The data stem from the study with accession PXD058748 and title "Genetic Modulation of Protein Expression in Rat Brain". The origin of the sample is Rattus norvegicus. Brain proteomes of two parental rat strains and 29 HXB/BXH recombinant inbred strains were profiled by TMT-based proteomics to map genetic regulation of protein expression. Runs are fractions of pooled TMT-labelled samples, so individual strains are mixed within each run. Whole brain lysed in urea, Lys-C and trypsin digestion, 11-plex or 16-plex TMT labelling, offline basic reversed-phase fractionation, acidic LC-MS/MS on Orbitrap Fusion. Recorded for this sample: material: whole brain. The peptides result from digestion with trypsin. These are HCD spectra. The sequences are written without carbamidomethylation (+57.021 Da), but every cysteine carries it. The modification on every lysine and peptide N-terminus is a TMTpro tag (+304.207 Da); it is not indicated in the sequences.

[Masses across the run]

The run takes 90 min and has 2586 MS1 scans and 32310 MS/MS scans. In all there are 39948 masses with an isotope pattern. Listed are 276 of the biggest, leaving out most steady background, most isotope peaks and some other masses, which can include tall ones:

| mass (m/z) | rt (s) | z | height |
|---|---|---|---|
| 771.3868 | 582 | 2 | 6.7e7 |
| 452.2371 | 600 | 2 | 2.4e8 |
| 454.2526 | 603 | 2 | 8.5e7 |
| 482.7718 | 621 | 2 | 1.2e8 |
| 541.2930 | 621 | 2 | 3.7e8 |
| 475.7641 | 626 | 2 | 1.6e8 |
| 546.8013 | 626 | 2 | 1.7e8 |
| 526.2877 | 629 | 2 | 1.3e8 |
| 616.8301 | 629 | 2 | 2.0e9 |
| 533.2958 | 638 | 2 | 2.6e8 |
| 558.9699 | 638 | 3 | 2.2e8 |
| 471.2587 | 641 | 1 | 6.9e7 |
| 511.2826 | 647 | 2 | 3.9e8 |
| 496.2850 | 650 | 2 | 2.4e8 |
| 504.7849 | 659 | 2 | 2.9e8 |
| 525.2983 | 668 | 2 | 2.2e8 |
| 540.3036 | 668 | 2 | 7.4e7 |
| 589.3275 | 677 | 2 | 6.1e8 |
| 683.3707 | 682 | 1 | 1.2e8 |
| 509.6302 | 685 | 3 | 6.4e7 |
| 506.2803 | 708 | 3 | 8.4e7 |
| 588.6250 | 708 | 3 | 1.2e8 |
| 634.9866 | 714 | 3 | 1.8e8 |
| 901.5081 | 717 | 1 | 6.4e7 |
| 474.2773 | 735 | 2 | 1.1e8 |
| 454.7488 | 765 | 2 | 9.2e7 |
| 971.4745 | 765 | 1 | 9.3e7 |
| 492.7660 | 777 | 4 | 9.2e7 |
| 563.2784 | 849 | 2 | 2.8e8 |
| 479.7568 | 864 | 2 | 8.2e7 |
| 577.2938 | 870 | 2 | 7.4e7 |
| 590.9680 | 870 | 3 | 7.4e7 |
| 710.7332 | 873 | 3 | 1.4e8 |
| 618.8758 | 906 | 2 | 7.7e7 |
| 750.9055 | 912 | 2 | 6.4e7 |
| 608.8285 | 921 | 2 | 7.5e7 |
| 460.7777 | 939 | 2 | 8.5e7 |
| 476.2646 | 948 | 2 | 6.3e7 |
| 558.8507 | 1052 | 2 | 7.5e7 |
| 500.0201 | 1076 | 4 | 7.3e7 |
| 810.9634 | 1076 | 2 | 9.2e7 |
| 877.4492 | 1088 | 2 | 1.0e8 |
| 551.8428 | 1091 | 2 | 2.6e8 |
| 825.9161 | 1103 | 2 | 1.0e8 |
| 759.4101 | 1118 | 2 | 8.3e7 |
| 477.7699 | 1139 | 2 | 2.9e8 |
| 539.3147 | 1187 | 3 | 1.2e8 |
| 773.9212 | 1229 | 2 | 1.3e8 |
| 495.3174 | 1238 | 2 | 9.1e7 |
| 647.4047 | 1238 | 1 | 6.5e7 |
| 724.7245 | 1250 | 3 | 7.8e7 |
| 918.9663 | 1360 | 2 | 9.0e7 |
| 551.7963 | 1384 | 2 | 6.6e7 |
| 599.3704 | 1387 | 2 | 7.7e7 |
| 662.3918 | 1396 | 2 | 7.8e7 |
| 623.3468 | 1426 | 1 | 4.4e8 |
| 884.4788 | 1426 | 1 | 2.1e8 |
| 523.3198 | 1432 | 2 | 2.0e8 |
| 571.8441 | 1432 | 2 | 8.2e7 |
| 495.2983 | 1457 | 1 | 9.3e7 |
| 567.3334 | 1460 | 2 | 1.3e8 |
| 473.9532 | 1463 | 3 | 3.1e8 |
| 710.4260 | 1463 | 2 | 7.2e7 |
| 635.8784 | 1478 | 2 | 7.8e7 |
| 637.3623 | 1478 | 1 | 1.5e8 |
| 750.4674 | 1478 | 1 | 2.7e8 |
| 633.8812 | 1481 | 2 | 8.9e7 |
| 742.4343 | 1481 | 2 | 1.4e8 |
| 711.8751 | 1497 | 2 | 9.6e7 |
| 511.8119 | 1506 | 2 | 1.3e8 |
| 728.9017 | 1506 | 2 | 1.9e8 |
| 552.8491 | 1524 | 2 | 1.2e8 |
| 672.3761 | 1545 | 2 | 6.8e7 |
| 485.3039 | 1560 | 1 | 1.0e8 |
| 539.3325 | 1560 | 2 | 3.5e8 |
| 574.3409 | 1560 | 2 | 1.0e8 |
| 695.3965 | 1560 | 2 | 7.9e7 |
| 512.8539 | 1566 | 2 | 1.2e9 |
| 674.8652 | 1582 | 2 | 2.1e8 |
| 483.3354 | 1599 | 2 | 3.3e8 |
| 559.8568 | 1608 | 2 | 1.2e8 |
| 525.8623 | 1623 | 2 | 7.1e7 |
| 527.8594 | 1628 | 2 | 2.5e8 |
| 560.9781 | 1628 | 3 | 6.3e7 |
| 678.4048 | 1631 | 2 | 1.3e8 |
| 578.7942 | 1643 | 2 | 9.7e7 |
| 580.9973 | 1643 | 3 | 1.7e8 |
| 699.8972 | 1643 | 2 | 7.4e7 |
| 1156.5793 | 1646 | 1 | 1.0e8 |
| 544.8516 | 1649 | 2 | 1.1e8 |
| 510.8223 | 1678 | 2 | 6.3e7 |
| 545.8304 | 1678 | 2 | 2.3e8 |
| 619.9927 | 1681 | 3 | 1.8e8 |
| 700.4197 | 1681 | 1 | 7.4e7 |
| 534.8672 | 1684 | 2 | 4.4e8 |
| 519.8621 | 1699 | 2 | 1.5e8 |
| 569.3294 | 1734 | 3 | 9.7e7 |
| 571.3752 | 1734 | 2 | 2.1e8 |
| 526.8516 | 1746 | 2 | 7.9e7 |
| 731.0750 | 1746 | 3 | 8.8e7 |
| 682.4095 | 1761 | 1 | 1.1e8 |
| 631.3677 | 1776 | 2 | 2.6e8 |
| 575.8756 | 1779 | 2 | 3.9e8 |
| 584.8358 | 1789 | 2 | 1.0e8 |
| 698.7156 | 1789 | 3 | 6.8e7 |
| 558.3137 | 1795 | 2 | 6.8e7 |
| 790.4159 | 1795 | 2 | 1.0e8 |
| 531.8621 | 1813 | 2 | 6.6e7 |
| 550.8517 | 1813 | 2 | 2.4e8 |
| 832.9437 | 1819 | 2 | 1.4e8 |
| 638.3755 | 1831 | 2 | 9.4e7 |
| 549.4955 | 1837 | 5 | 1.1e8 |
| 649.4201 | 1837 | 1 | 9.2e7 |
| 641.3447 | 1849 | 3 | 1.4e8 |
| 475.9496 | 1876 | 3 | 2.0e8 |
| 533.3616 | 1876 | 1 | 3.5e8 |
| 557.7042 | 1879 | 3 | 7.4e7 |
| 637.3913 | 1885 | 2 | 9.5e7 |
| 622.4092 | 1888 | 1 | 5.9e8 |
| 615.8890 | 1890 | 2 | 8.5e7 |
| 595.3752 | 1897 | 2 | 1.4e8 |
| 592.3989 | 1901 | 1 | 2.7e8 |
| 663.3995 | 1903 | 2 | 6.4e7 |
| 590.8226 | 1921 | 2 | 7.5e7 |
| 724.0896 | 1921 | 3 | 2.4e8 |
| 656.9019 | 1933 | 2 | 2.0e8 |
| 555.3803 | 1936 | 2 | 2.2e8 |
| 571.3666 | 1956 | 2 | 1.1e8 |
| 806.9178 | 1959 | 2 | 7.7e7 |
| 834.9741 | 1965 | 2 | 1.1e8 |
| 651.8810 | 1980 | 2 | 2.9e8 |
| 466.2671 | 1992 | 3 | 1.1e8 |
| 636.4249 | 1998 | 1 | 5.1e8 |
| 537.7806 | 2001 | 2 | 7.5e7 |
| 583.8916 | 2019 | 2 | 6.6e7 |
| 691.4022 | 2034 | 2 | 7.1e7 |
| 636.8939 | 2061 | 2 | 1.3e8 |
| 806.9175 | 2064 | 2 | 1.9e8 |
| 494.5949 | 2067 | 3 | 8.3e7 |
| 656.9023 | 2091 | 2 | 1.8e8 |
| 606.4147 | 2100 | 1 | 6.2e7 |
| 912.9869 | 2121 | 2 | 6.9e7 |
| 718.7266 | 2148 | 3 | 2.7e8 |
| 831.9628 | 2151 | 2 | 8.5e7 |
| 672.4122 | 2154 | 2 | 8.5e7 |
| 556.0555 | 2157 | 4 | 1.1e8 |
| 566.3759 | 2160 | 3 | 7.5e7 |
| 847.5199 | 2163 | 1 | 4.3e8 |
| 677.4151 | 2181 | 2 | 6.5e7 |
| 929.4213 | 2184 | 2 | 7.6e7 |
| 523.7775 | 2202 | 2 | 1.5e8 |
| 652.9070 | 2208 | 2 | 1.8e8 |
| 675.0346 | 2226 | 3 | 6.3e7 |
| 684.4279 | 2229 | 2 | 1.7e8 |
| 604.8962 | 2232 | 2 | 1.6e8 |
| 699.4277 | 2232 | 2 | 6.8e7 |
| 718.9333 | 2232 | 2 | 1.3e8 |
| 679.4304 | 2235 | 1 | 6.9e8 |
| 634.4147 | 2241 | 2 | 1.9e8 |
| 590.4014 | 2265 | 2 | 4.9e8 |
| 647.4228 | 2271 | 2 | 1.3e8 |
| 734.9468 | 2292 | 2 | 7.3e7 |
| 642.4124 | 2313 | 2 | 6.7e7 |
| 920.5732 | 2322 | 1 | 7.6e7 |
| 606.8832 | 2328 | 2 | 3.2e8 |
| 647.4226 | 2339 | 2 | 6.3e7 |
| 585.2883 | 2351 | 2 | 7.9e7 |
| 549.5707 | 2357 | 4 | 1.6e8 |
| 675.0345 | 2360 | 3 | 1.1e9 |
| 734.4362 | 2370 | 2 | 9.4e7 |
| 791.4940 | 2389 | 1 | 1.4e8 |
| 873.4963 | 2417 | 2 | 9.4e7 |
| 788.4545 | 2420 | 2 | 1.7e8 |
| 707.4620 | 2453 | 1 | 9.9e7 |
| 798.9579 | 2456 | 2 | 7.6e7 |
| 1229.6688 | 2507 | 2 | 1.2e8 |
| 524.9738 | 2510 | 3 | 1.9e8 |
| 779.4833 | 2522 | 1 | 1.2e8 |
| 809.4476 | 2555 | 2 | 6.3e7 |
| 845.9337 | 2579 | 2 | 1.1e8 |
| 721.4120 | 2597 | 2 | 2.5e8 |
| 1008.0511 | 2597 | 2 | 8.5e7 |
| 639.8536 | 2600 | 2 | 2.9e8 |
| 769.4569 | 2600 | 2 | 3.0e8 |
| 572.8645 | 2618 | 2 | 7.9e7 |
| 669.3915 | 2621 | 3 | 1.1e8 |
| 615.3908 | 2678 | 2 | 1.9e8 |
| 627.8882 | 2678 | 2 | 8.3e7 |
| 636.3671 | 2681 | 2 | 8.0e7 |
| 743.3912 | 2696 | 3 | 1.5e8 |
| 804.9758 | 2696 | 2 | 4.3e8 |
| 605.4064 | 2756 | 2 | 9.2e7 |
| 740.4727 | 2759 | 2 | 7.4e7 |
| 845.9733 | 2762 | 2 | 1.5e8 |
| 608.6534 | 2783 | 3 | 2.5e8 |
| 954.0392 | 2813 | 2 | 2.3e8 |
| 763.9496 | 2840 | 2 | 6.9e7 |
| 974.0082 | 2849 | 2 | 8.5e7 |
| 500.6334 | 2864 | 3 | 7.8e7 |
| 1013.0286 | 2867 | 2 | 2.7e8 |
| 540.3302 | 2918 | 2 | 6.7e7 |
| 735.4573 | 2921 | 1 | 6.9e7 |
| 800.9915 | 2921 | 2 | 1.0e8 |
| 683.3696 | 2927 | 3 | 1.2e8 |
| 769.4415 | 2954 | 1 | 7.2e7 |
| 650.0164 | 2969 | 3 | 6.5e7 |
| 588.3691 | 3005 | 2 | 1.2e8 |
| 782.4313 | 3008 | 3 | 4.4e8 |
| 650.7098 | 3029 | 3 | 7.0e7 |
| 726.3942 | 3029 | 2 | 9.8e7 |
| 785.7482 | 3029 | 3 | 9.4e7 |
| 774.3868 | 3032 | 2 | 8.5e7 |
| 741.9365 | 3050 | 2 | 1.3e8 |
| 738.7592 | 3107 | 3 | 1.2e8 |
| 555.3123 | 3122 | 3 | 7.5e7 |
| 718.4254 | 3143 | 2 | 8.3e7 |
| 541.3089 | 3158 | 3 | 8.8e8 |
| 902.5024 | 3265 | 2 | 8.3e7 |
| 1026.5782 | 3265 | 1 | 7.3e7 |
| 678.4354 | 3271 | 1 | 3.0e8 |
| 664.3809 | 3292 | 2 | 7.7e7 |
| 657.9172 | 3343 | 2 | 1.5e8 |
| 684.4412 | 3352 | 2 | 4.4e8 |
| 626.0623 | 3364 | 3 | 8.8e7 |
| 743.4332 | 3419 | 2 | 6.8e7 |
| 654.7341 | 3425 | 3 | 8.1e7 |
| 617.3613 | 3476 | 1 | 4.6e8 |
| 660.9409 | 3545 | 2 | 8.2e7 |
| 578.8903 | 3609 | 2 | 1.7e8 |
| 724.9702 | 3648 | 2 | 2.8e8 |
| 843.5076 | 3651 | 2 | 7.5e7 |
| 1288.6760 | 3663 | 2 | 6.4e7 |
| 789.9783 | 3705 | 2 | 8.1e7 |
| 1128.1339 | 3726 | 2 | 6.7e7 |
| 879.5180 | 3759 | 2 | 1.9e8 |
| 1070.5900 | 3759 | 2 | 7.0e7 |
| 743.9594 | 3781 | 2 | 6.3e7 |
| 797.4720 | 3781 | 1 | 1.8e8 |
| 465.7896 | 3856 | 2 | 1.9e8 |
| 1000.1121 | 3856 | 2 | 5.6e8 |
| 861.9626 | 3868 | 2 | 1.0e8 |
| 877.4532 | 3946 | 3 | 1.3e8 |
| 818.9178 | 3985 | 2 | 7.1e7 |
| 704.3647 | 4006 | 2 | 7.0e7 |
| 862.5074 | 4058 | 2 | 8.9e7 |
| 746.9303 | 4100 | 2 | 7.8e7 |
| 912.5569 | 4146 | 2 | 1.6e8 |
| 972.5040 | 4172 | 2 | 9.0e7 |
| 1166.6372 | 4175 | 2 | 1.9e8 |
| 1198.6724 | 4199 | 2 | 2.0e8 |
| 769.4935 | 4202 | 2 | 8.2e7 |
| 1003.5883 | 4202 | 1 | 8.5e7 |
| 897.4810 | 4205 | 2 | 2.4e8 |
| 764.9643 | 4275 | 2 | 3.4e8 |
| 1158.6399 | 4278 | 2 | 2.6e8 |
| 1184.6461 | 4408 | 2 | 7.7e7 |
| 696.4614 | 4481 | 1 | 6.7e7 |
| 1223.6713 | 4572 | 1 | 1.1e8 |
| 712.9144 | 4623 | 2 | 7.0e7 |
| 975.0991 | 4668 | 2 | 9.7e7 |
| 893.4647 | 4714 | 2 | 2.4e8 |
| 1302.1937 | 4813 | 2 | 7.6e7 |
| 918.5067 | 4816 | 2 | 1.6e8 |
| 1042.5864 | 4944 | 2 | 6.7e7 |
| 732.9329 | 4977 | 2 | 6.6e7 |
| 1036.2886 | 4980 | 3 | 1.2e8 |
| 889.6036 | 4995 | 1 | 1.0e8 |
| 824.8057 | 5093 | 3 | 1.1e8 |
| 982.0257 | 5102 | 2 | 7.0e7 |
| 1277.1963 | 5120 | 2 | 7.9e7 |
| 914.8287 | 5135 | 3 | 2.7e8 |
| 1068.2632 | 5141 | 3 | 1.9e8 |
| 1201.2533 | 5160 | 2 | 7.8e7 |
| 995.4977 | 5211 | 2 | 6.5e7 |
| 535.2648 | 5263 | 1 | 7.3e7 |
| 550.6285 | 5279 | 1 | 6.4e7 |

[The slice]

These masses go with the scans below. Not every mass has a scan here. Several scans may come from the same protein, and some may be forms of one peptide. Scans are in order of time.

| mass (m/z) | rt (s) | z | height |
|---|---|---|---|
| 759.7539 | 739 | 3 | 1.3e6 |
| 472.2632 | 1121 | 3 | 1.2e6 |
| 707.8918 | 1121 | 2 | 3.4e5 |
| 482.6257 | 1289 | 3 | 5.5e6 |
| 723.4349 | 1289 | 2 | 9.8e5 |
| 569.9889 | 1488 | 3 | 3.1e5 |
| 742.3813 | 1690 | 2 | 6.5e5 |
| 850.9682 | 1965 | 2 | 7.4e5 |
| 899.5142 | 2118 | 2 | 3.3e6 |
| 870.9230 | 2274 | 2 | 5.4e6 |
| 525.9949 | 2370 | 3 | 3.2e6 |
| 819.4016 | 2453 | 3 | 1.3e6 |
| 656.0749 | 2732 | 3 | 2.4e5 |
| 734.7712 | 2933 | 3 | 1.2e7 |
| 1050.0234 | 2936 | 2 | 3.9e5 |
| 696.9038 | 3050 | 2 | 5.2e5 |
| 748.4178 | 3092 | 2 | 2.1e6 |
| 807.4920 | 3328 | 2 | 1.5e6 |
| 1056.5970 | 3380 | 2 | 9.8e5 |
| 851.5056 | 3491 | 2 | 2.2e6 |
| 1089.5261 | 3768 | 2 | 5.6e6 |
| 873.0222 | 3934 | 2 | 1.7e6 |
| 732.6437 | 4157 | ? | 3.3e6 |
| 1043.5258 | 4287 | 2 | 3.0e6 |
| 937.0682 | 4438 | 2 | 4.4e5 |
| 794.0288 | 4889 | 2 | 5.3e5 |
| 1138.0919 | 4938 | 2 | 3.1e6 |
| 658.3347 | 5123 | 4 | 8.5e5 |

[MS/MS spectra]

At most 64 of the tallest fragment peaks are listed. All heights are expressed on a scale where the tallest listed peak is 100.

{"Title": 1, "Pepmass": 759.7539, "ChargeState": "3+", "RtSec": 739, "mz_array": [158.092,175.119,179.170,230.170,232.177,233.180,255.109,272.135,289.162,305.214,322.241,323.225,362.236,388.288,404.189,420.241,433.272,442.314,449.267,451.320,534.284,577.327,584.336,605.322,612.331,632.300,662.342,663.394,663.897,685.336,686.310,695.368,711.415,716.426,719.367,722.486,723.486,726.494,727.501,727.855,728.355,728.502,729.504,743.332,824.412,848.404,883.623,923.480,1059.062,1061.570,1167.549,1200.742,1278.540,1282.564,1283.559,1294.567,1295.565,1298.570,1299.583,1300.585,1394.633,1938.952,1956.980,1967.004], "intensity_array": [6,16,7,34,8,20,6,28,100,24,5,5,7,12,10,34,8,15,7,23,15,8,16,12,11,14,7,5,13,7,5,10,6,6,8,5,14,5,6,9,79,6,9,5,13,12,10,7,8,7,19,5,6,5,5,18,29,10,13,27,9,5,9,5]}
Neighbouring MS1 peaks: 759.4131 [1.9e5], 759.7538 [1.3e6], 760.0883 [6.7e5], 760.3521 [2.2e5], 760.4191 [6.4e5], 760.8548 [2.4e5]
Peaks accounted for: 305.21: whole tag; 420.24: b1; 442.31: y2 2+; 451.32: y1; 534.28: b2; 577.33: a3; 605.32: b3; 662.34: b4; 719.37: b5; 848.40: b6; 883.62: y2; 1200.74: y5; 1394.63: b11
Leading candidate: DNAGGETQTTDKK
Estimated probability: 99%

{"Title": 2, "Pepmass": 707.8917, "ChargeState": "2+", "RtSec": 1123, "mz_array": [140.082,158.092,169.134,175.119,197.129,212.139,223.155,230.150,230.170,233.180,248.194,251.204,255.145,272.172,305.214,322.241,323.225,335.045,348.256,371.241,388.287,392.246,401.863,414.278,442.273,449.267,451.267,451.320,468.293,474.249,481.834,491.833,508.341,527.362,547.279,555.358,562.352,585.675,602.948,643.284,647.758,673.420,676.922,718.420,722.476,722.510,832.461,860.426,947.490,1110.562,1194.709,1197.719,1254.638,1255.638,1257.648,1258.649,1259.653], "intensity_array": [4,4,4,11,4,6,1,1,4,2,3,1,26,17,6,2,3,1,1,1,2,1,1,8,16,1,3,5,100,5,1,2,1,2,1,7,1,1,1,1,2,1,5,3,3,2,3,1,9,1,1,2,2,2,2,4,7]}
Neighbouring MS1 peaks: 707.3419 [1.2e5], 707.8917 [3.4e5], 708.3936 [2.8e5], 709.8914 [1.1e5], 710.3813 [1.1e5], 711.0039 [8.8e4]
Peaks accounted for: 158.09: y1-NH3; 169.13: int(PV-CO); 175.12: y1; 197.13: int(PV); 255.15: y2-NH3; 272.17: y2; 305.21: whole tag; 371.24: y3; 414.28: a1; 442.27: b1; 451.27: y4-NH3; 468.29: y4; 474.25: b5 2+; 527.36: a2; 555.36: b2; 718.42: b3; 832.46: b4; 860.43: y7; 947.49: b5
Leading candidate: HLYNDPVPR
Estimated probability: 99%

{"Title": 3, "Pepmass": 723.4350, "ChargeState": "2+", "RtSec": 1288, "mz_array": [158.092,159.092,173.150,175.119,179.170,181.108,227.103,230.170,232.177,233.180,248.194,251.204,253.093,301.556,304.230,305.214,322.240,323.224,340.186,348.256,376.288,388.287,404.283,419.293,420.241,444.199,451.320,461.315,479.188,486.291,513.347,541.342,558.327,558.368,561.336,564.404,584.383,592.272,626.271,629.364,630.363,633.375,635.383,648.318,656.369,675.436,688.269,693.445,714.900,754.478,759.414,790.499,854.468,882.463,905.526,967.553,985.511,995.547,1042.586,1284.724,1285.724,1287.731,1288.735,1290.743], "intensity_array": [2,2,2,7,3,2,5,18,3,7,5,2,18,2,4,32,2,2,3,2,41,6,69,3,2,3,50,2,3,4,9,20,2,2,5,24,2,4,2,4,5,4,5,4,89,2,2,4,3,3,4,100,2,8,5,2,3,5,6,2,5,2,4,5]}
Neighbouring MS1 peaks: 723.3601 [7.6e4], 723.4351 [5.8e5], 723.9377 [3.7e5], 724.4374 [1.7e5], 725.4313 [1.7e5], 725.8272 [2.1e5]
Peaks accounted for: 227.10: int(PE); 253.09: int(HD); 305.21: whole tag; 340.19: int(PEI); 376.29: a1; 404.28: b1; 451.32: y1; 479.19: int(HDPE); 513.35: a2; 541.34: b2; 564.40: y2; 656.37: b3; 675.44: y3-H2O; 693.45: y3; 790.50: y4; 854.47: a5; 882.46: b5; 905.53: y5; 967.55: a6; 995.55: b6; 1042.59: y6
Leading candidate: VHDPEIK
Estimated probability: 99%

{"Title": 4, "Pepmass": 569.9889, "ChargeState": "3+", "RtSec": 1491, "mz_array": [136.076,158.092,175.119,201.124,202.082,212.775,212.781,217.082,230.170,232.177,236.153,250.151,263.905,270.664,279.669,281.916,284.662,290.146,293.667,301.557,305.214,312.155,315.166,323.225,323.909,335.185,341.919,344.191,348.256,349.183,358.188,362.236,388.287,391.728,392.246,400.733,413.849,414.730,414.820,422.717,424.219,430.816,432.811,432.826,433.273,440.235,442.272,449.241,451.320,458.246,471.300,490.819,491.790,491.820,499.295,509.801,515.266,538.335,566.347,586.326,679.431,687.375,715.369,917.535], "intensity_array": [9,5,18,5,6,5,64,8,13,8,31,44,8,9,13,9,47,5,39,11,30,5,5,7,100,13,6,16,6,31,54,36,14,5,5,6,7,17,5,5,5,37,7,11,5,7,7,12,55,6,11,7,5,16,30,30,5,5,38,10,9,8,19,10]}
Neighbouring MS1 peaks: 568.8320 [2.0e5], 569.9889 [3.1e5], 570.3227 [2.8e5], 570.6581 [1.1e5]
Peaks accounted for: 201.12: int(LS); 202.08: int(SN); 217.08: int(SE); 250.15: b2 2+; 284.66: b3-H2O 2+; 293.67: b3 2+; 305.21: whole tag; 315.17: int(LSN); 349.18: b4-H2O 2+; 358.19: b4 2+; 362.24: b1; 414.73: b5 2+; 449.24: b6-H2O 2+; 451.32: y1; 458.25: b6 2+; 471.30: a2; 499.30: b2; 515.27: b7 2+; 566.35: y2; 586.33: b3; 679.43: y3; 687.38: a4; 715.37: b4
Leading candidate: GHSELSNLDK
Estimated probability: 99%

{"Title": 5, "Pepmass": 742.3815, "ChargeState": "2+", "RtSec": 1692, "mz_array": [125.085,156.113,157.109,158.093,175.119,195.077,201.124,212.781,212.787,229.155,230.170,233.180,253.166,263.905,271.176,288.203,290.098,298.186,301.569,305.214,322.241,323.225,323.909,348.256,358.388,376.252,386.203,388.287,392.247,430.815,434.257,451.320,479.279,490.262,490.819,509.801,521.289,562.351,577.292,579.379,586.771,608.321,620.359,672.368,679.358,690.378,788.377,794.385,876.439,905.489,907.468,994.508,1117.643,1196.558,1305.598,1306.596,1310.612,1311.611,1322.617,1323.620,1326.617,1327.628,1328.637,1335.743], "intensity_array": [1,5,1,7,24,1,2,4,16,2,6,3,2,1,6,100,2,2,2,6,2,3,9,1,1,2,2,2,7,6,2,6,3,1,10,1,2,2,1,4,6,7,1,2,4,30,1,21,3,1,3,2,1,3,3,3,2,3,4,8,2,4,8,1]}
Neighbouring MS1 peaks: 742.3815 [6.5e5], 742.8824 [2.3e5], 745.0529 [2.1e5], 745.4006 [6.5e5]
Peaks accounted for: 157.11: y1-H2O; 158.09: y1-NH3; 175.12: y1; 201.12: int(IS); 271.18: y2-NH3; 288.20: y2; 290.10: int(SSD); 305.21: whole tag; 386.20: y3-NH3; 392.25: b1; 479.28: b2; 490.26: y4; 577.29: y5; 608.32: b3; 672.37: y6-H2O; 679.36: b4; 690.38: y6; 788.38: y7-NH3; 794.39: b5; 876.44: y8; 907.47: b6; 994.51: b7; 1196.56: b9
Leading candidate: SSEADISSDLR
Estimated probability: 99%

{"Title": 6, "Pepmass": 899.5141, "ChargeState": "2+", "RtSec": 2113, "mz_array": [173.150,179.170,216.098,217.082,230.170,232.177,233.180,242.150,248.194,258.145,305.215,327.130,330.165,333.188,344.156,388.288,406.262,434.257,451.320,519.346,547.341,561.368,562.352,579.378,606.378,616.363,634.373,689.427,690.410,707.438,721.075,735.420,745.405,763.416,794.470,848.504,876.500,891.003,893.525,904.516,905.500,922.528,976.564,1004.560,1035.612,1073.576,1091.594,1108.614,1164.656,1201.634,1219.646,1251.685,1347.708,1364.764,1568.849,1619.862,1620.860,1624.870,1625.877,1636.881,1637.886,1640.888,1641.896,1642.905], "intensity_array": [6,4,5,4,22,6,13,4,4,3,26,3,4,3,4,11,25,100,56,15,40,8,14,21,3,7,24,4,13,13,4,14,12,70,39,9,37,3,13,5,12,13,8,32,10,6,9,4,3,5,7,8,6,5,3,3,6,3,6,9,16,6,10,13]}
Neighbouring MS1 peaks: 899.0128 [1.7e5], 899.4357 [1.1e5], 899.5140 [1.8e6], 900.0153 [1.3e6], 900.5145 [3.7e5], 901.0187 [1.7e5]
Peaks accounted for: 216.10: int(QS); 217.08: int(SE); 242.15: int(LQ); 305.22: whole tag; 330.17: int(ISE); 344.16: int(QSQ); 406.26: a1; 434.26: b1; 451.32: y1; 519.35: a2; 547.34: b2; 561.37: y2-H2O; 562.35: y2-NH3; 579.38: y2; 606.38: a3; 616.36: b3-H2O; 634.37: b3; 689.43: y3-H2O; 690.41: y3-NH3; 707.44: y3; 735.42: a4; 745.41: b4-H2O; 763.42: b4; 794.47: y4; 848.50: a5; 876.50: b5; 891.00: precursor-NH3 2+; 904.52: y5-H2O; 905.50: y5-NH3; 922.53: y5; 976.56: a6; 1004.56: b6; 1035.61: y6; 1073.58: b7-H2O; 1091.59: b7; 1164.66: y7; 1201.63: b8-H2O; 1219.65: b8; 1251.69: y8; 1347.71: b9; 1364.76: y9
Leading candidate: EISELQSQQK
Estimated probability: 99%

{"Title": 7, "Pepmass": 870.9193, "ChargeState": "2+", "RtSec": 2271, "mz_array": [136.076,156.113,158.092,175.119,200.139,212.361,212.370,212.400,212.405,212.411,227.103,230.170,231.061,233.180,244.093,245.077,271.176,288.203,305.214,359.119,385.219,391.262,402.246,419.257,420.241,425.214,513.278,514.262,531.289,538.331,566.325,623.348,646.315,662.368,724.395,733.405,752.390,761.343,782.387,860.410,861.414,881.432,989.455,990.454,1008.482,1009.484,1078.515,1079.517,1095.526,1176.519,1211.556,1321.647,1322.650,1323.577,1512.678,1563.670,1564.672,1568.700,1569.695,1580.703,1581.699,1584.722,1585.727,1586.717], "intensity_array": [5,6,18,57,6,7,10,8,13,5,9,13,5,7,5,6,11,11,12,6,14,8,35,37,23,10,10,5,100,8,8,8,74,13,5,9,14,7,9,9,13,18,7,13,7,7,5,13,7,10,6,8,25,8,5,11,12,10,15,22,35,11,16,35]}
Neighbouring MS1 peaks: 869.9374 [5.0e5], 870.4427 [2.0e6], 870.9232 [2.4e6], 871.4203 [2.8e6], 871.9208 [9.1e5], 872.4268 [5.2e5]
Peaks accounted for: 158.09: y1-NH3; 175.12: y1; 231.06: int(DD); 244.09: int(EN); 245.08: int(DE); 271.18: y2-NH3; 288.20: y2; 305.21: whole tag; 359.12: int(DEN); 385.22: y3-NH3; 391.26: a1; 402.25: y3; 419.26: b1; 513.28: y4-H2O; 514.26: y4-NH3; 531.29: y4; 538.33: a2; 566.33: b2; 623.35: b3; 646.32: y5; 724.40: a4; 752.39: b4; 761.34: y6; 860.41: y7; 881.43: b5; 989.46: y8; 1095.53: b7
Leading candidate: NFGEEVDDENLR
Estimated probability: 99%

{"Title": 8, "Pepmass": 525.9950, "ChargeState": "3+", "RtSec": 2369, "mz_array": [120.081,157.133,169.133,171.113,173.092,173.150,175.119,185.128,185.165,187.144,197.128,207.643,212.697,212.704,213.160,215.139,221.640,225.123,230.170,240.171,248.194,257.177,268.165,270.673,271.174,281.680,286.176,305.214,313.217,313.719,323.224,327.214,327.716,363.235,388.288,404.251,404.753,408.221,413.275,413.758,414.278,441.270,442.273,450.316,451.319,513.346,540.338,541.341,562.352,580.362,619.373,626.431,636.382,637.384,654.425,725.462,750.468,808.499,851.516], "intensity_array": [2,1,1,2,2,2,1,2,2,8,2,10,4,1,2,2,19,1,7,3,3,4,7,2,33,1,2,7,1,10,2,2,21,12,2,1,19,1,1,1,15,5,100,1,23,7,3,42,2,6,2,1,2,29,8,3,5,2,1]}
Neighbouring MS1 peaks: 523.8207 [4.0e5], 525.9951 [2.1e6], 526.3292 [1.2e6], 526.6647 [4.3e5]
Peaks accounted for: 157.13: int(LA-CO); 171.11: int(LG); 173.09: int(AT); 185.13: int(LA); 185.17: int(VL-CO); 187.14: int(TL-CO); 197.13: int(TL-H2O); 213.16: int(VL); 215.14: int(TL); 221.64: b1 2+; 268.17: int(LAT-H2O); 271.17: b2 2+; 281.68: y2-H2O 2+; 286.18: int(LAT); 305.21: whole tag; 327.72: b3 2+; 363.24: b4 2+; 404.75: b5-H2O 2+; 413.76: b5 2+; 414.28: a1; 442.27: b1; 451.32: y1; 513.35: a2; 541.34: b2; 562.35: y2-H2O; 580.36: y2; 619.37: y3-H2O; 626.43: a3; 637.38: y3; 654.43: b3; 725.46: b4; 750.47: y4; 808.50: b5-H2O; 851.52: y5
Leading candidate: HVLATLGEK
Estimated probability: 99%

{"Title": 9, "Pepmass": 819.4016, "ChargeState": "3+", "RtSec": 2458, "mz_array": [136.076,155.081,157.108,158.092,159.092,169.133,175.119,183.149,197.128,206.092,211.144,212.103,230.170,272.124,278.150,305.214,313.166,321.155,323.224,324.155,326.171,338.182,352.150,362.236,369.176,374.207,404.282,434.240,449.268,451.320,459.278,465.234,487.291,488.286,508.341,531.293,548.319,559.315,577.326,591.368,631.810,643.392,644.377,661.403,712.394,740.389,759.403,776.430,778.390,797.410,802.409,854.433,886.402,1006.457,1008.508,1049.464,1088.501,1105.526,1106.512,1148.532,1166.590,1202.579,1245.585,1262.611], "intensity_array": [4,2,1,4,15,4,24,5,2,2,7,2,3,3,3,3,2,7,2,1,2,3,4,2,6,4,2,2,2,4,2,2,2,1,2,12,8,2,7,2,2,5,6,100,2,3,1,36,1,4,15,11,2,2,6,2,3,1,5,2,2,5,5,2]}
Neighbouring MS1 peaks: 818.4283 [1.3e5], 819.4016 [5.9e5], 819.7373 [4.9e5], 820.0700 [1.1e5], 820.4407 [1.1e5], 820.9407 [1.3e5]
Peaks accounted for: 136.08: imm(Y); 157.11: y1-H2O; 158.09: y1-NH3; 159.09: imm(W); 175.12: y1; 212.10: int(GGP); 305.21: whole tag; 362.24: b1; 449.27: b2; 459.28: y4; 559.32: b3-H2O; 577.33: b3; 631.81: y11 2+; 712.39: a4; 740.39: b4; 797.41: b5; 854.43: b6; 886.40: y8-NH3; 1008.51: b8; 1049.46: y9-NH3; 1148.53: y10-NH3; 1245.59: y11-NH3; 1262.61: y11
Leading candidate: GSQYGGPGWPVYGEEEAGRR
Estimated probability: 99%

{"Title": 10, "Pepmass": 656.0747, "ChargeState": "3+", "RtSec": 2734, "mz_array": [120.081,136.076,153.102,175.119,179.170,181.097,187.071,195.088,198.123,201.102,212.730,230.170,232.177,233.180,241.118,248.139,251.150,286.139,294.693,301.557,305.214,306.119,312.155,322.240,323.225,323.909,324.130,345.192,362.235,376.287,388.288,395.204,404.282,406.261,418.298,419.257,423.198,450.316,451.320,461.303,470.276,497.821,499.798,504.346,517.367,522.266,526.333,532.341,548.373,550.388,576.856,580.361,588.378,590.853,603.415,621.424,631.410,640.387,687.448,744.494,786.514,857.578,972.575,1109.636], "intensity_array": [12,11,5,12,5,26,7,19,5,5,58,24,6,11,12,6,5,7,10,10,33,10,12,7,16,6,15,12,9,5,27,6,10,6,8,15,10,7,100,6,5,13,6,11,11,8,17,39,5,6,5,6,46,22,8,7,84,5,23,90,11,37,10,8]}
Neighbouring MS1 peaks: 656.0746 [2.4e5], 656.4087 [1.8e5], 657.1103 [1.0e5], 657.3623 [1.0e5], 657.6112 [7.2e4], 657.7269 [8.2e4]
Peaks accounted for: 187.07: int(GE); 195.09: int(HG); 251.15: int(IH); 286.14: int(GEV); 294.69: y2 2+; 305.21: whole tag; 306.12: int(HGE-H2O); 324.13: int(HGE); 362.24: b1; 419.26: b2; 423.20: int(HGEV); 451.32: y1; 497.82: b7 2+; 504.35: a3; 526.33: b8 2+; 532.34: b3; 588.38: y2; 590.85: b9 2+; 603.42: a4; 631.41: b4; 640.39: b10 2+; 687.45: y3; 744.49: b5; 786.51: y4; 857.58: b6; 972.58: y6; 1109.64: y7
Leading candidate: GGLVLIHGEVVHK
Estimated probability: 99%

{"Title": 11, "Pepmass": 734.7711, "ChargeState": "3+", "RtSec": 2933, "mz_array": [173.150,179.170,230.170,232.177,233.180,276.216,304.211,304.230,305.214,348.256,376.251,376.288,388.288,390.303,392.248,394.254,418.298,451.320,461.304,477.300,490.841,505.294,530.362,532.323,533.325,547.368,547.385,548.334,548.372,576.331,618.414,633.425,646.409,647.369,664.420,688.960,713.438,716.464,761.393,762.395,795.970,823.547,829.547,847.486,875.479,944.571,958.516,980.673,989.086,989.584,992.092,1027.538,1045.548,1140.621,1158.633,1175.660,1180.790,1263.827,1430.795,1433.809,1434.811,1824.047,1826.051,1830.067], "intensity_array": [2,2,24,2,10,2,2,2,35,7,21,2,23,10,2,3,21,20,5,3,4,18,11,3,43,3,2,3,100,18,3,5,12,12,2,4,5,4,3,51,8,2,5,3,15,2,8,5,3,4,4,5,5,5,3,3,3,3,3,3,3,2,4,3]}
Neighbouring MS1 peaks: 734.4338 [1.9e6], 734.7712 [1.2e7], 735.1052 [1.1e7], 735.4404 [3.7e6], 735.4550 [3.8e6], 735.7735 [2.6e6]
Peaks accounted for: 305.21: whole tag; 348.26: a1; 376.25: b1; 451.32: y1; 477.30: a2; 490.84: y3 2+; 505.29: b2; 530.36: y2-H2O; 547.39: y4 2+; 548.33: a3; 548.37: y2; 576.33: b3; 633.43: int(SLK); 647.37: b4; 664.42: y6 2+; 713.44: precursor-CH4SO 3+; 762.40: b5; 847.49: a6; 875.48: b6; 958.52: b7-CH4SO; 980.67: y3; 1045.55: b8-CH4SO; 1158.63: b9-CH4SO; 1180.79: y5; 1263.83: y6-CH4SO
Leading candidate: AEAADLM(+15.99)SLKPK
Estimated probability: 99%

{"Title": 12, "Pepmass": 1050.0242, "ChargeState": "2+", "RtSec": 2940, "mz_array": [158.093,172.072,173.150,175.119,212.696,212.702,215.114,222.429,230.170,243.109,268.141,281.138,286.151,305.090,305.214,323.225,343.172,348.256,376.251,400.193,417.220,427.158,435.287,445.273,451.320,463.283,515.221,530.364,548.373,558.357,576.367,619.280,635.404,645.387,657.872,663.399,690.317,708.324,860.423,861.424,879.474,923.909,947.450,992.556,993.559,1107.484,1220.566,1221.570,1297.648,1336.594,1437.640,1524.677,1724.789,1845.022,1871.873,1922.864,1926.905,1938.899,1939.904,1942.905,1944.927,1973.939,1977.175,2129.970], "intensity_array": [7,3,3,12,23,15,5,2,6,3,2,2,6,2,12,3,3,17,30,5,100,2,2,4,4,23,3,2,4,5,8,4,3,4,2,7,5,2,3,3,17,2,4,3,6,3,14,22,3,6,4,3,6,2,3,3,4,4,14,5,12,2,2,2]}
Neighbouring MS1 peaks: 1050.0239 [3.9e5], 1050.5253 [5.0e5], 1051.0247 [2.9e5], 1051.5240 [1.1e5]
Peaks accounted for: 158.09: y1-NH3; 172.07: int(GGG); 175.12: y1; 243.11: int(GGGA); 286.15: y3-NH3; 305.09: int(CSG); 305.21: whole tag; 343.17: y4-NH3; 348.26: a1; 376.25: b1; 400.19: y5-NH3; 417.22: y5; 435.29: a2; 445.27: b2-H2O; 463.28: b2; 515.22: y6-NH3; 548.37: a3; 558.36: b3-H2O; 576.37: b3; 619.28: y7; 635.40: a4; 645.39: b4-H2O; 663.40: b4; 690.32: y8; 860.42: y10; 861.42: y10 isotope; 879.47: b6; 947.45: y11; 992.56: b7; 1107.48: y12; 1220.57: y13
Leading candidate: ASLSTDICSGLASDGGGAR
Estimated probability: 99%

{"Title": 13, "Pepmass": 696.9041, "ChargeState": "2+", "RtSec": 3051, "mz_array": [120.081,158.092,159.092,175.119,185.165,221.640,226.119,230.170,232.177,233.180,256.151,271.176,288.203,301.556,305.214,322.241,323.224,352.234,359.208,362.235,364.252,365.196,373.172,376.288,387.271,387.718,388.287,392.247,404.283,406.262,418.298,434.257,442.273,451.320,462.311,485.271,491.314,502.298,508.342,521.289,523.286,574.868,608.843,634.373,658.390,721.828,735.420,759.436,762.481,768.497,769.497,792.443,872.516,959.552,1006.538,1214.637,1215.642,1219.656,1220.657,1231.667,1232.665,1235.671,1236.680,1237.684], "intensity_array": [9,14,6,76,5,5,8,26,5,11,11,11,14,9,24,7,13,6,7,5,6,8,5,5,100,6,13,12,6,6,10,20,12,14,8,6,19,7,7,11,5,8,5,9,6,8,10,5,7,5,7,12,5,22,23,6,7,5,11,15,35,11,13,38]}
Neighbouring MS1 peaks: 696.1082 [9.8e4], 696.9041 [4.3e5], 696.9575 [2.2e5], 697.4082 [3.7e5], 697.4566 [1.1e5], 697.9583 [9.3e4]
Peaks accounted for: 158.09: y1-NH3; 175.12: y1; 271.18: y2-NH3; 288.20: y2; 305.21: whole tag; 373.17: int(TGVD); 387.27: y3; 406.26: a1; 434.26: b1; 485.27: y4-NH3; 502.30: y4; 521.29: b2; 634.37: b3; 658.39: y6; 735.42: b4; 759.44: y7; 792.44: b5; 872.52: y8; 959.55: y9; 1006.54: b7
Leading candidate: ESLTGVDVLR
Estimated probability: 99%

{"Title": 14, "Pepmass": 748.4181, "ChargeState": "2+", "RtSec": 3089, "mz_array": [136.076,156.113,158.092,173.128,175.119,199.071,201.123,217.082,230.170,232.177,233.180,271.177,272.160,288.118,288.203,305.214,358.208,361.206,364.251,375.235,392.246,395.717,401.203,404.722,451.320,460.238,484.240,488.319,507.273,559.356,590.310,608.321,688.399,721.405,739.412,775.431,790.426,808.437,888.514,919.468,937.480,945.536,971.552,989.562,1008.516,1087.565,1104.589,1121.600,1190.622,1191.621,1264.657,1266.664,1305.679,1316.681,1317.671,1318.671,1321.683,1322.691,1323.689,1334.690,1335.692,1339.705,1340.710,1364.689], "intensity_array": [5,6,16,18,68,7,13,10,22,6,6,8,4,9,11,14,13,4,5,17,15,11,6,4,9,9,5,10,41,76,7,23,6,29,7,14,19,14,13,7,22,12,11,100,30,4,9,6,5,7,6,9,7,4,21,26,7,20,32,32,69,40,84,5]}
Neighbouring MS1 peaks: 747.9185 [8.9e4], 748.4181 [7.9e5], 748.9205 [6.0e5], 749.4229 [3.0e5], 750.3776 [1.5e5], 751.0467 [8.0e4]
Peaks accounted for: 158.09: y1-NH3; 173.13: int(LS-CO); 175.12: y1; 199.07: int(DT-H2O); 201.12: int(LS); 217.08: int(DT); 271.18: y2-NH3; 272.16: int(AIS); 288.12: int(SEA); 288.20: y2; 305.21: whole tag; 358.21: y3-NH3; 364.25: a1; 375.24: y3; 392.25: b1; 401.20: int(LSEA); 488.32: y4; 507.27: b2; 559.36: y5; 590.31: b3-H2O; 608.32: b3; 688.40: y6; 721.41: b4; 739.41: precursor-H2O 2+; 775.43: y7; 790.43: b5-H2O; 808.44: b5; 888.51: y8; 919.47: b6-H2O; 937.48: b6; 971.55: y9-H2O; 989.56: y9; 1008.52: b7; 1087.57: y10-NH3; 1104.59: y10; 1121.60: b8; 1190.62: b9-H2O; 1191.62: b9-H2O isotope
Leading candidate: SDTLSEAISIR
Estimated probability: 99%

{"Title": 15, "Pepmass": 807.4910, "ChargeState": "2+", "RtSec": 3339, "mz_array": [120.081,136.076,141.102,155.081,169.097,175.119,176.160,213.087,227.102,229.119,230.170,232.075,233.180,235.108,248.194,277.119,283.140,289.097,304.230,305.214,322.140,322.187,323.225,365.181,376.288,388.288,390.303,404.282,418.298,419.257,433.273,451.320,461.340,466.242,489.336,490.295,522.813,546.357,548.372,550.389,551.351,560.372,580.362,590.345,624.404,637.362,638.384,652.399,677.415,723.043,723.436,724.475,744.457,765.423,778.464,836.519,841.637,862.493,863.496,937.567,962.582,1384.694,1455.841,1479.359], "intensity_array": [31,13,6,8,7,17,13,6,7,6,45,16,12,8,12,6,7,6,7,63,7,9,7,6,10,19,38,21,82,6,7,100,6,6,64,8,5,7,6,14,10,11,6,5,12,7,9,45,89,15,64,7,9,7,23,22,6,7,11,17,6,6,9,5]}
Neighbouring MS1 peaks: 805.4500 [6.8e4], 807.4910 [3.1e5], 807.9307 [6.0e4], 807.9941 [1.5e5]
Peaks accounted for: 136.08: imm(Y); 227.10: int(PE); 235.11: int(AY); 305.21: whole tag; 390.30: a1; 418.30: b1; 451.32: y1; 461.34: a2; 489.34: b2; 580.36: y2; 624.40: a3; 652.40: b3; 677.42: y3; 723.44: b4; 778.46: y4; 836.52: b5; 937.57: b6; 962.58: y6
Leading candidate: LAYAITPEK
Estimated probability: 99%

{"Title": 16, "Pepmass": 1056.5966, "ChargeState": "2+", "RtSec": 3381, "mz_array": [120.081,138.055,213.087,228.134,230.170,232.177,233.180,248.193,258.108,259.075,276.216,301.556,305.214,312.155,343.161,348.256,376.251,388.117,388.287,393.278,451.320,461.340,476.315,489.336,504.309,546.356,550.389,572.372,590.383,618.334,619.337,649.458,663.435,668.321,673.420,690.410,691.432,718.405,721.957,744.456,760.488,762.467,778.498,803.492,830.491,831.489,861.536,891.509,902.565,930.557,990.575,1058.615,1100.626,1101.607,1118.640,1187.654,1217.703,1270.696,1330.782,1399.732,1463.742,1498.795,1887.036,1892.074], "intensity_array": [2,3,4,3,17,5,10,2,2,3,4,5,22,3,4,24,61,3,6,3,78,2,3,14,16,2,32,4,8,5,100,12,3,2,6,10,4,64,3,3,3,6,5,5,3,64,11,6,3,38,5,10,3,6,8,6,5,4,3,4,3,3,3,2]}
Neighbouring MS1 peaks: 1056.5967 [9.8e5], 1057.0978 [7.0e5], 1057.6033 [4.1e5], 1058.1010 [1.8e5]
Peaks accounted for: 228.13: int(VQ); 258.11: int(QE); 305.21: whole tag; 343.16: int(QDV); 348.26: a1; 376.25: b1; 451.32: y1; 476.32: a2; 504.31: b2; 550.39: y2; 619.34: b3; 649.46: y3; 690.41: a4; 718.41: b4; 760.49: y4-H2O; 778.50: y4; 803.49: a5; 831.49: b5; 861.54: y5-CH4SO; 902.57: a6; 930.56: b6; 990.58: y6-CH4SO; 1058.62: b7; 1118.64: y7-CH4SO; 1187.65: b8; 1217.70: y8-CH4SO; 1270.70: b9-CH4SO; 1330.78: y9-CH4SO; 1399.73: b10-CH4SO; 1463.74: b10
Leading candidate: AQDVLVQEM(+15.99)EVVK
Estimated probability: 99%

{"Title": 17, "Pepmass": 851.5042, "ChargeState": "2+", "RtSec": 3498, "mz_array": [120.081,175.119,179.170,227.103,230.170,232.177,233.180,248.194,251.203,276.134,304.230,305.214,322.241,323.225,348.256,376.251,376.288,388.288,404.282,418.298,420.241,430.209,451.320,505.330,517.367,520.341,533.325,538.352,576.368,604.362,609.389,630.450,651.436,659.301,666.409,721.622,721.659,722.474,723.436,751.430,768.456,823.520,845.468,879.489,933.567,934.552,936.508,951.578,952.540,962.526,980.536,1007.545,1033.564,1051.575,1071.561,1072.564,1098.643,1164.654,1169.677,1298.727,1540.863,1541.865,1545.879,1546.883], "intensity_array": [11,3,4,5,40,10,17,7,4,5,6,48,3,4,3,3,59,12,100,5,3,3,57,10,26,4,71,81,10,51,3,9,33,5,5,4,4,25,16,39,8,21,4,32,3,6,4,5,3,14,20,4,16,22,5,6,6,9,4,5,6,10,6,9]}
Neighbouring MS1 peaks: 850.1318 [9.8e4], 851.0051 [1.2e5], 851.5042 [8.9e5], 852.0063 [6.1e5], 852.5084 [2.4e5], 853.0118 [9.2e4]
Peaks accounted for: 120.08: imm(F); 276.13: int(FQ); 305.21: whole tag; 376.29: a1; 404.28: b1; 451.32: y1; 505.33: a2; 520.34: y2-H2O; 533.33: b2; 538.35: y2; 576.37: a3; 604.36: b3; 651.44: y3; 722.47: y4; 723.44: a4; 751.43: b4; 823.52: y5; 879.49: b5; 933.57: y6-H2O; 934.55: y6-NH3; 951.58: y6; 952.54: a6; 962.53: b6-H2O; 980.54: b6; 1033.56: b7-H2O; 1051.58: b7; 1098.64: y7; 1164.65: b8; 1169.68: y8; 1298.73: y9
Leading candidate: VEAFQTAISK
Estimated probability: 99%

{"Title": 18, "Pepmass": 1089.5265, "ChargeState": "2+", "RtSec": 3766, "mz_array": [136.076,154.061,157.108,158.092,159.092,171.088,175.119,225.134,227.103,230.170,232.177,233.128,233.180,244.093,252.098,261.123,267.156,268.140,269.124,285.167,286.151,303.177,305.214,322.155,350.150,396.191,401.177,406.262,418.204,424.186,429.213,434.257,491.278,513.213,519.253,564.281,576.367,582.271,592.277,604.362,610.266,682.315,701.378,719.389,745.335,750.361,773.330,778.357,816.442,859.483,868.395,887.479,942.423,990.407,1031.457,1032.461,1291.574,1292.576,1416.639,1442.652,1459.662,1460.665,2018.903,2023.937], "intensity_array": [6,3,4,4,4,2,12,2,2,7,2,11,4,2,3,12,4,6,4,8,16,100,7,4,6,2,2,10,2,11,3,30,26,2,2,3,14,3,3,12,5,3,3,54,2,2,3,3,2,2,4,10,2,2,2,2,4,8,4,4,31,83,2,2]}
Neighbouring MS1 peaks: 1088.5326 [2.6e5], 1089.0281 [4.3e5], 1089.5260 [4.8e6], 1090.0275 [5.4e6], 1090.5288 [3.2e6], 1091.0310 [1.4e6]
Peaks accounted for: 136.08: imm(Y); 157.11: y1-H2O; 158.09: y1-NH3; 159.09: imm(W); 175.12: y1; 233.13: int(PY-CO); 244.09: int(DQ); 261.12: int(PY); 285.17: y2-H2O; 286.15: y2-NH3; 303.18: y2; 305.21: whole tag; 322.16: int(YW-CO); 350.15: int(YW); 401.18: y3-NH3; 406.26: a1; 418.20: y3; 424.19: int(PYY); 429.21: int(PAPY); 434.26: b1; 491.28: b2; 513.21: int(YYW); 519.25: y4; 576.37: a3; 592.28: int(PAPYY); 604.36: b3; 610.27: int(PYYW); 682.32: y5; 701.38: b4-H2O; 719.39: b4; 773.33: int(PYYWY); 778.36: int(PAPYYW); 816.44: b5; 859.48: a6; 868.40: y6; 887.48: b6; 1031.46: y7; 1032.46: y7 isotope; 1291.57: y9; 1459.66: y11
Leading candidate: EGIDPAPYYWYTDQR
Estimated probability: 99%

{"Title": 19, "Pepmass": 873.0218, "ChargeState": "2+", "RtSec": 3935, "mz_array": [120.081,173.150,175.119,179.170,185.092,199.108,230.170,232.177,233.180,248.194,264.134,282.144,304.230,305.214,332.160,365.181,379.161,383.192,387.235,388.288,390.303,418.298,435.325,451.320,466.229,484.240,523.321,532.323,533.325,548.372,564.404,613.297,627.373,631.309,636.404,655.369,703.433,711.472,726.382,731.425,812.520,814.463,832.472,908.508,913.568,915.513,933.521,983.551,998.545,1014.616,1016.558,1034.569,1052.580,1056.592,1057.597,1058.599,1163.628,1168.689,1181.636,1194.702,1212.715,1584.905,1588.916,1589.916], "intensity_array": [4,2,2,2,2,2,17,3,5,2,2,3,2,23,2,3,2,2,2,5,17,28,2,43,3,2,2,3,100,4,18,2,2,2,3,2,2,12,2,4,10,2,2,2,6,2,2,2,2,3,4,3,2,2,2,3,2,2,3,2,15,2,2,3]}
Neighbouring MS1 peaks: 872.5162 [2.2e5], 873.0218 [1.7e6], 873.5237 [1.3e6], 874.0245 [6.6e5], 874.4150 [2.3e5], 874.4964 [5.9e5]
Peaks accounted for: 120.08: imm(F); 199.11: int(PT); 305.21: whole tag; 390.30: a1; 418.30: b1; 451.32: y1; 533.33: b2; 564.40: y2; 655.37: y9-H2O 2+; 703.43: a4; 711.47: y3; 731.43: b4; 812.52: y4; 814.46: b5-H2O; 832.47: b5; 913.57: y5; 915.51: b6-H2O; 933.52: b6; 1014.62: y6; 1016.56: b7-H2O; 1034.57: b7; 1163.63: b8-H2O; 1181.64: b8; 1194.70: y8-H2O; 1212.72: y8
Leading candidate: LDPTTTTFLK
Estimated probability: 99%

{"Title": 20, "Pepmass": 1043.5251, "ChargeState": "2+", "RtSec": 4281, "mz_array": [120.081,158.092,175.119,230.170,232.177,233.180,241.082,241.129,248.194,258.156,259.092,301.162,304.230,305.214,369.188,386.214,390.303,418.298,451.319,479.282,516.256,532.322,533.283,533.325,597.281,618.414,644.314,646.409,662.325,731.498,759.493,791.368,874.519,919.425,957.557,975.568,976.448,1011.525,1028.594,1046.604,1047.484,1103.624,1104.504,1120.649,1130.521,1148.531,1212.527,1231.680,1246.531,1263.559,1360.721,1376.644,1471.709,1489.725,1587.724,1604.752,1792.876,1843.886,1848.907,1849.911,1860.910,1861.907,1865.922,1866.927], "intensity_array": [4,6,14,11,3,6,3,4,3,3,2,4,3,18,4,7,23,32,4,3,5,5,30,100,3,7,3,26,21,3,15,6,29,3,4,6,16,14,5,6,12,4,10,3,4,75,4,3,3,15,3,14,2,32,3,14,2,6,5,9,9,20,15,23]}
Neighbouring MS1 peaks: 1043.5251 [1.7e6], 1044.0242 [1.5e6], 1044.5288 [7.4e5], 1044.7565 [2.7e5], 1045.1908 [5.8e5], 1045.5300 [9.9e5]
Peaks accounted for: 120.08: imm(F); 158.09: y1-NH3; 175.12: y1; 258.16: y2-CH4SO; 305.21: whole tag; 386.21: y4-CH4SO; 390.30: a1; 418.30: b1; 533.28: y5-CH4SO; 533.33: b2; 597.28: y5; 618.41: a3; 646.41: b3; 662.33: y6-CH4SO; 731.50: a4; 759.49: b4; 791.37: y7-CH4SO; 874.52: b5; 919.43: y8-CH4SO; 957.56: b6-H2O; 975.57: b6; 976.45: y9-CH4SO; 1011.53: precursor-CH4SO 2+; 1028.59: b7-H2O; 1046.60: b7; 1047.48: y10-CH4SO; 1103.62: b8; 1148.53: y11-CH4SO; 1212.53: y11; 1231.68: b9; 1263.56: y12-CH4SO; 1360.72: b10; 1376.64: y13-CH4SO; 1489.73: y14-CH4SO; 1604.75: y15-CH4SO
Leading candidate: LDILDTAGQEEFGAM(+15.99)R
Estimated probability: 99%

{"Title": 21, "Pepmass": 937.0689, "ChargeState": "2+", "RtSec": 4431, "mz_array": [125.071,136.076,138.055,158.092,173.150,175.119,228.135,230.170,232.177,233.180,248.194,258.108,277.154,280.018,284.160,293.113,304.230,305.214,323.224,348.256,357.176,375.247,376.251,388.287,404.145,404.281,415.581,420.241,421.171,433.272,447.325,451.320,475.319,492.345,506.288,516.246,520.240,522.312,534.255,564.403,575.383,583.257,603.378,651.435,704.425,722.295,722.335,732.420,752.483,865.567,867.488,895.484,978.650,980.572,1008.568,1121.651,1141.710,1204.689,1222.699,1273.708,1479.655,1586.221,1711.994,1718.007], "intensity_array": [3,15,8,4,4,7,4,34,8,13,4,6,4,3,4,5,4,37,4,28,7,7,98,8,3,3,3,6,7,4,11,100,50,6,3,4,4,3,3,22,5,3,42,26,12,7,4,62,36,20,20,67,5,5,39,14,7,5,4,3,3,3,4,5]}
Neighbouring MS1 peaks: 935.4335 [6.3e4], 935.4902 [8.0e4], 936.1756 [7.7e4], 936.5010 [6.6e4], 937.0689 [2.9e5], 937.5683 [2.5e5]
Peaks accounted for: 136.08: imm(Y); 228.14: int(VQ); 258.11: int(QE); 277.15: int(YI); 293.11: int(EY); 305.21: whole tag; 348.26: a1; 357.18: int(VQE); 376.25: b1; 421.17: int(QEY); 447.33: a2; 451.32: y1; 475.32: b2; 520.24: int(VQEY); 534.26: int(QEYI); 564.40: y2; 575.38: a3; 603.38: b3; 651.44: y3; 704.43: a4; 732.42: b4; 752.48: y4; 865.57: y5; 867.49: a5; 895.48: b5; 978.65: y6; 980.57: a6; 1008.57: b6; 1121.65: b7; 1141.71: y7; 1204.69: b8-H2O; 1222.70: b8
Leading candidate: AVQEYIITSIK
Estimated probability: 99%

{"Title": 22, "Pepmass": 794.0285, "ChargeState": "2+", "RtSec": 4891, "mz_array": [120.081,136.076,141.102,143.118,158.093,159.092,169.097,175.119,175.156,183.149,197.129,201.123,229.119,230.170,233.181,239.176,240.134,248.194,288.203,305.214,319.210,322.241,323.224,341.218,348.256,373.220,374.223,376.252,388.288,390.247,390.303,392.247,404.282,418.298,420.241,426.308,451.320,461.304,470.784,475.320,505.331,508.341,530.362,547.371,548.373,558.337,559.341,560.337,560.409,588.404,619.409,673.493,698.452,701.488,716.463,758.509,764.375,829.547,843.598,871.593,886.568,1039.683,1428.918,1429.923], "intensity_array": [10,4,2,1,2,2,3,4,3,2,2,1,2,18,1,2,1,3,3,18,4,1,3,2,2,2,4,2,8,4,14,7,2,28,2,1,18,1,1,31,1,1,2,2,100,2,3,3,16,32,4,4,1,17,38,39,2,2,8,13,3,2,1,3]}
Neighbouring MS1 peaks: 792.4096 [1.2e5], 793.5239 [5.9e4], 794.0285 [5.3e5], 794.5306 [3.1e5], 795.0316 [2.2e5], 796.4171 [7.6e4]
Peaks accounted for: 141.10: int(PA-CO); 169.10: int(PA); 305.21: whole tag; 341.22: int(GLLG); 390.30: a1; 418.30: b1; 451.32: y1; 475.32: b2; 530.36: y2-H2O; 548.37: y2; 560.41: a3; 588.40: b3; 619.41: y3; 673.49: a4; 698.45: y4-H2O; 701.49: b4; 716.46: y4; 758.51: b5; 829.55: y5; 843.60: a6; 871.59: b6; 886.57: y6; 1039.68: b8
Leading candidate: LGLLGLPAPK
Estimated probability: 99%

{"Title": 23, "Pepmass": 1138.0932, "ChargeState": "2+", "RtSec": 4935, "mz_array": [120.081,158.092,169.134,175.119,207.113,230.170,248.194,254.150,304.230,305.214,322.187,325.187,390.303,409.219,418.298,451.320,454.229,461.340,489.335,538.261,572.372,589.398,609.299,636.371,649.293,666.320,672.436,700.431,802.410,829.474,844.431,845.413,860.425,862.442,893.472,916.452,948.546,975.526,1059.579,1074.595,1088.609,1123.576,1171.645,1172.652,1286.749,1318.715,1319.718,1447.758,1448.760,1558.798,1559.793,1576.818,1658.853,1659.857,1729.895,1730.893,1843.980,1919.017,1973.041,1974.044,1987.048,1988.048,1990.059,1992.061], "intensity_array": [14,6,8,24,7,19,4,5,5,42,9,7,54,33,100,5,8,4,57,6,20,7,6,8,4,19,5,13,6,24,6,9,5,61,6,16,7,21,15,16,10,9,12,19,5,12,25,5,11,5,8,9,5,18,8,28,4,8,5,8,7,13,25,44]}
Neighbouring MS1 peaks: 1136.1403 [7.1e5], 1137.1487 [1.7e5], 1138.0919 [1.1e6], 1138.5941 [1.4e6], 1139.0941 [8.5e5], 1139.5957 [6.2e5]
Peaks accounted for: 120.08: imm(F); 158.09: y1-NH3; 175.12: y1; 254.15: int(PVG); 305.21: whole tag; 322.19: y2; 325.19: int(PVGA); 390.30: a1; 409.22: y3; 418.30: b1; 454.23: int(PVGAE); 461.34: a2; 489.34: b2; 538.26: y4; 572.37: b3-CH4SO; 609.30: y5; 636.37: b3; 649.29: y6-NH3; 666.32: y6; 700.43: b4-CH4SO; 829.47: b5-CH4SO; 844.43: y8-H2O; 845.41: y8-NH3; 862.44: y8; 893.47: b5; 975.53: y9; 1088.61: y10; 1123.58: b7-CH4SO; 1171.65: y11-CH4SO; 1318.72: y12-CH4SO; 1447.76: y13-CH4SO
Leading candidate: LAM(+15.99)QEFM(+15.99)ILPVGAESFR
Estimated probability: 99%

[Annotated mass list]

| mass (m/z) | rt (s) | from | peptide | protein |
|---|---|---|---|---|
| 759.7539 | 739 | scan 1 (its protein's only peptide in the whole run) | DNAGGETQTTDKK | Pdpn (rests on one peptide) |
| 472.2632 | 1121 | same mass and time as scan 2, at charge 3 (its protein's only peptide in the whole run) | HLYNDPVPR | Cdkl5 (rests on one peptide) |
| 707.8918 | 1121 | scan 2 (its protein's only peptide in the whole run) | HLYNDPVPR | Cdkl5 (rests on one peptide) |
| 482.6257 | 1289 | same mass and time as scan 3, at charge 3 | VHDPEIK | Wnk2 |
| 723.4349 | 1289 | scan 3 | VHDPEIK | Wnk2 |
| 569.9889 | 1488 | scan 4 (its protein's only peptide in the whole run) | GHSELSNLDK | Slc1a1 (rests on one peptide) |
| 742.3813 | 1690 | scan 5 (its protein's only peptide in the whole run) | SSEADISSDLR | Hpf1 (rests on one peptide) |
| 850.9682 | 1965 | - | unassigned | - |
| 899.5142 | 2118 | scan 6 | EISELQSQQK | Wnk2 |
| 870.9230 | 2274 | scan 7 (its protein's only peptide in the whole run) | NFGEEVDDENLR | Pabpc4 (rests on one peptide) |
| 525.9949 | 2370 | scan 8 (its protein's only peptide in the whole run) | HVLATLGEK | Myl1 (or a close relative) (rests on one peptide) |
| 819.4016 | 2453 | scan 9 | GSQYGGPGWPVYGEEEAGRR | KIAA1549 homolog (D3Z9D0) |
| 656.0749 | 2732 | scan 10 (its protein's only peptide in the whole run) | GGLVLIHGEVVHK | Phyhd1 (rests on one peptide) |
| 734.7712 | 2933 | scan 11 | AEAADLM(+15.99)SLKPK | Prxl2a |
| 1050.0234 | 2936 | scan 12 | ASLSTDICSGLASDGGGAR | Wnk2 |
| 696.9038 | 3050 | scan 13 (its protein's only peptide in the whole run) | ESLTGVDVLR | Gnpat (rests on one peptide) |
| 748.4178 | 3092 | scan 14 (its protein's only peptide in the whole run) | SDTLSEAISIR | Ptpre (rests on one peptide) |
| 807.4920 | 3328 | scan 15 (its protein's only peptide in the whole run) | LAYAITPEK | Slc6a3 (rests on one peptide) |
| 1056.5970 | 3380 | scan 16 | AQDVLVQEM(+15.99)EVVK | Cdc5l |
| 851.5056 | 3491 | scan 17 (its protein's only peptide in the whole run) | VEAFQTAISK | Psme2 (rests on one peptide) |
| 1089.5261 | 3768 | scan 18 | EGIDPAPYYWYTDQR | Nars1 |
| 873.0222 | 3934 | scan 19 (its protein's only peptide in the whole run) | LDPTTTTFLK | Ndrg4 (rests on one peptide) |
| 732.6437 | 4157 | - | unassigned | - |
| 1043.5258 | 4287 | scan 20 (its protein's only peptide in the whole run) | LDILDTAGQEEFGAM(+15.99)R | Rras (rests on one peptide) |
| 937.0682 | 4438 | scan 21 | AVQEYIITSIK | KIAA1549 homolog (D3Z9D0) |
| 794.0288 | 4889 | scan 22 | LGLLGLPAPK | Cdc5l |
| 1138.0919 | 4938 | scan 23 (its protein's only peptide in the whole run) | LAM(+15.99)QEFM(+15.99)ILPVGAESFR | Eno2 (rests on one peptide) |
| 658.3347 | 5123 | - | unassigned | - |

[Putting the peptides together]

- Scans 3, 6 and 12: 3 peptides of non-specific serine/threonine protein kinase (Wnk2, A0A0G2KAS8). These scans cover residues 421-427, 1856-1865 and 1960-1978 of its 2153 residues.
- Scans 9 and 21: 2 peptides of KIAA1549 homolog (Kiaa1549, D3Z9D0). These scans cover residues 952-962 and 1832-1851 of its 1937 residues.
- Scans 16 and 22: 2 peptides of Cell division cycle 5-like protein (Cdc5l, O08837). These scans cover residues 478-487 and 632-644 of its 802 residues.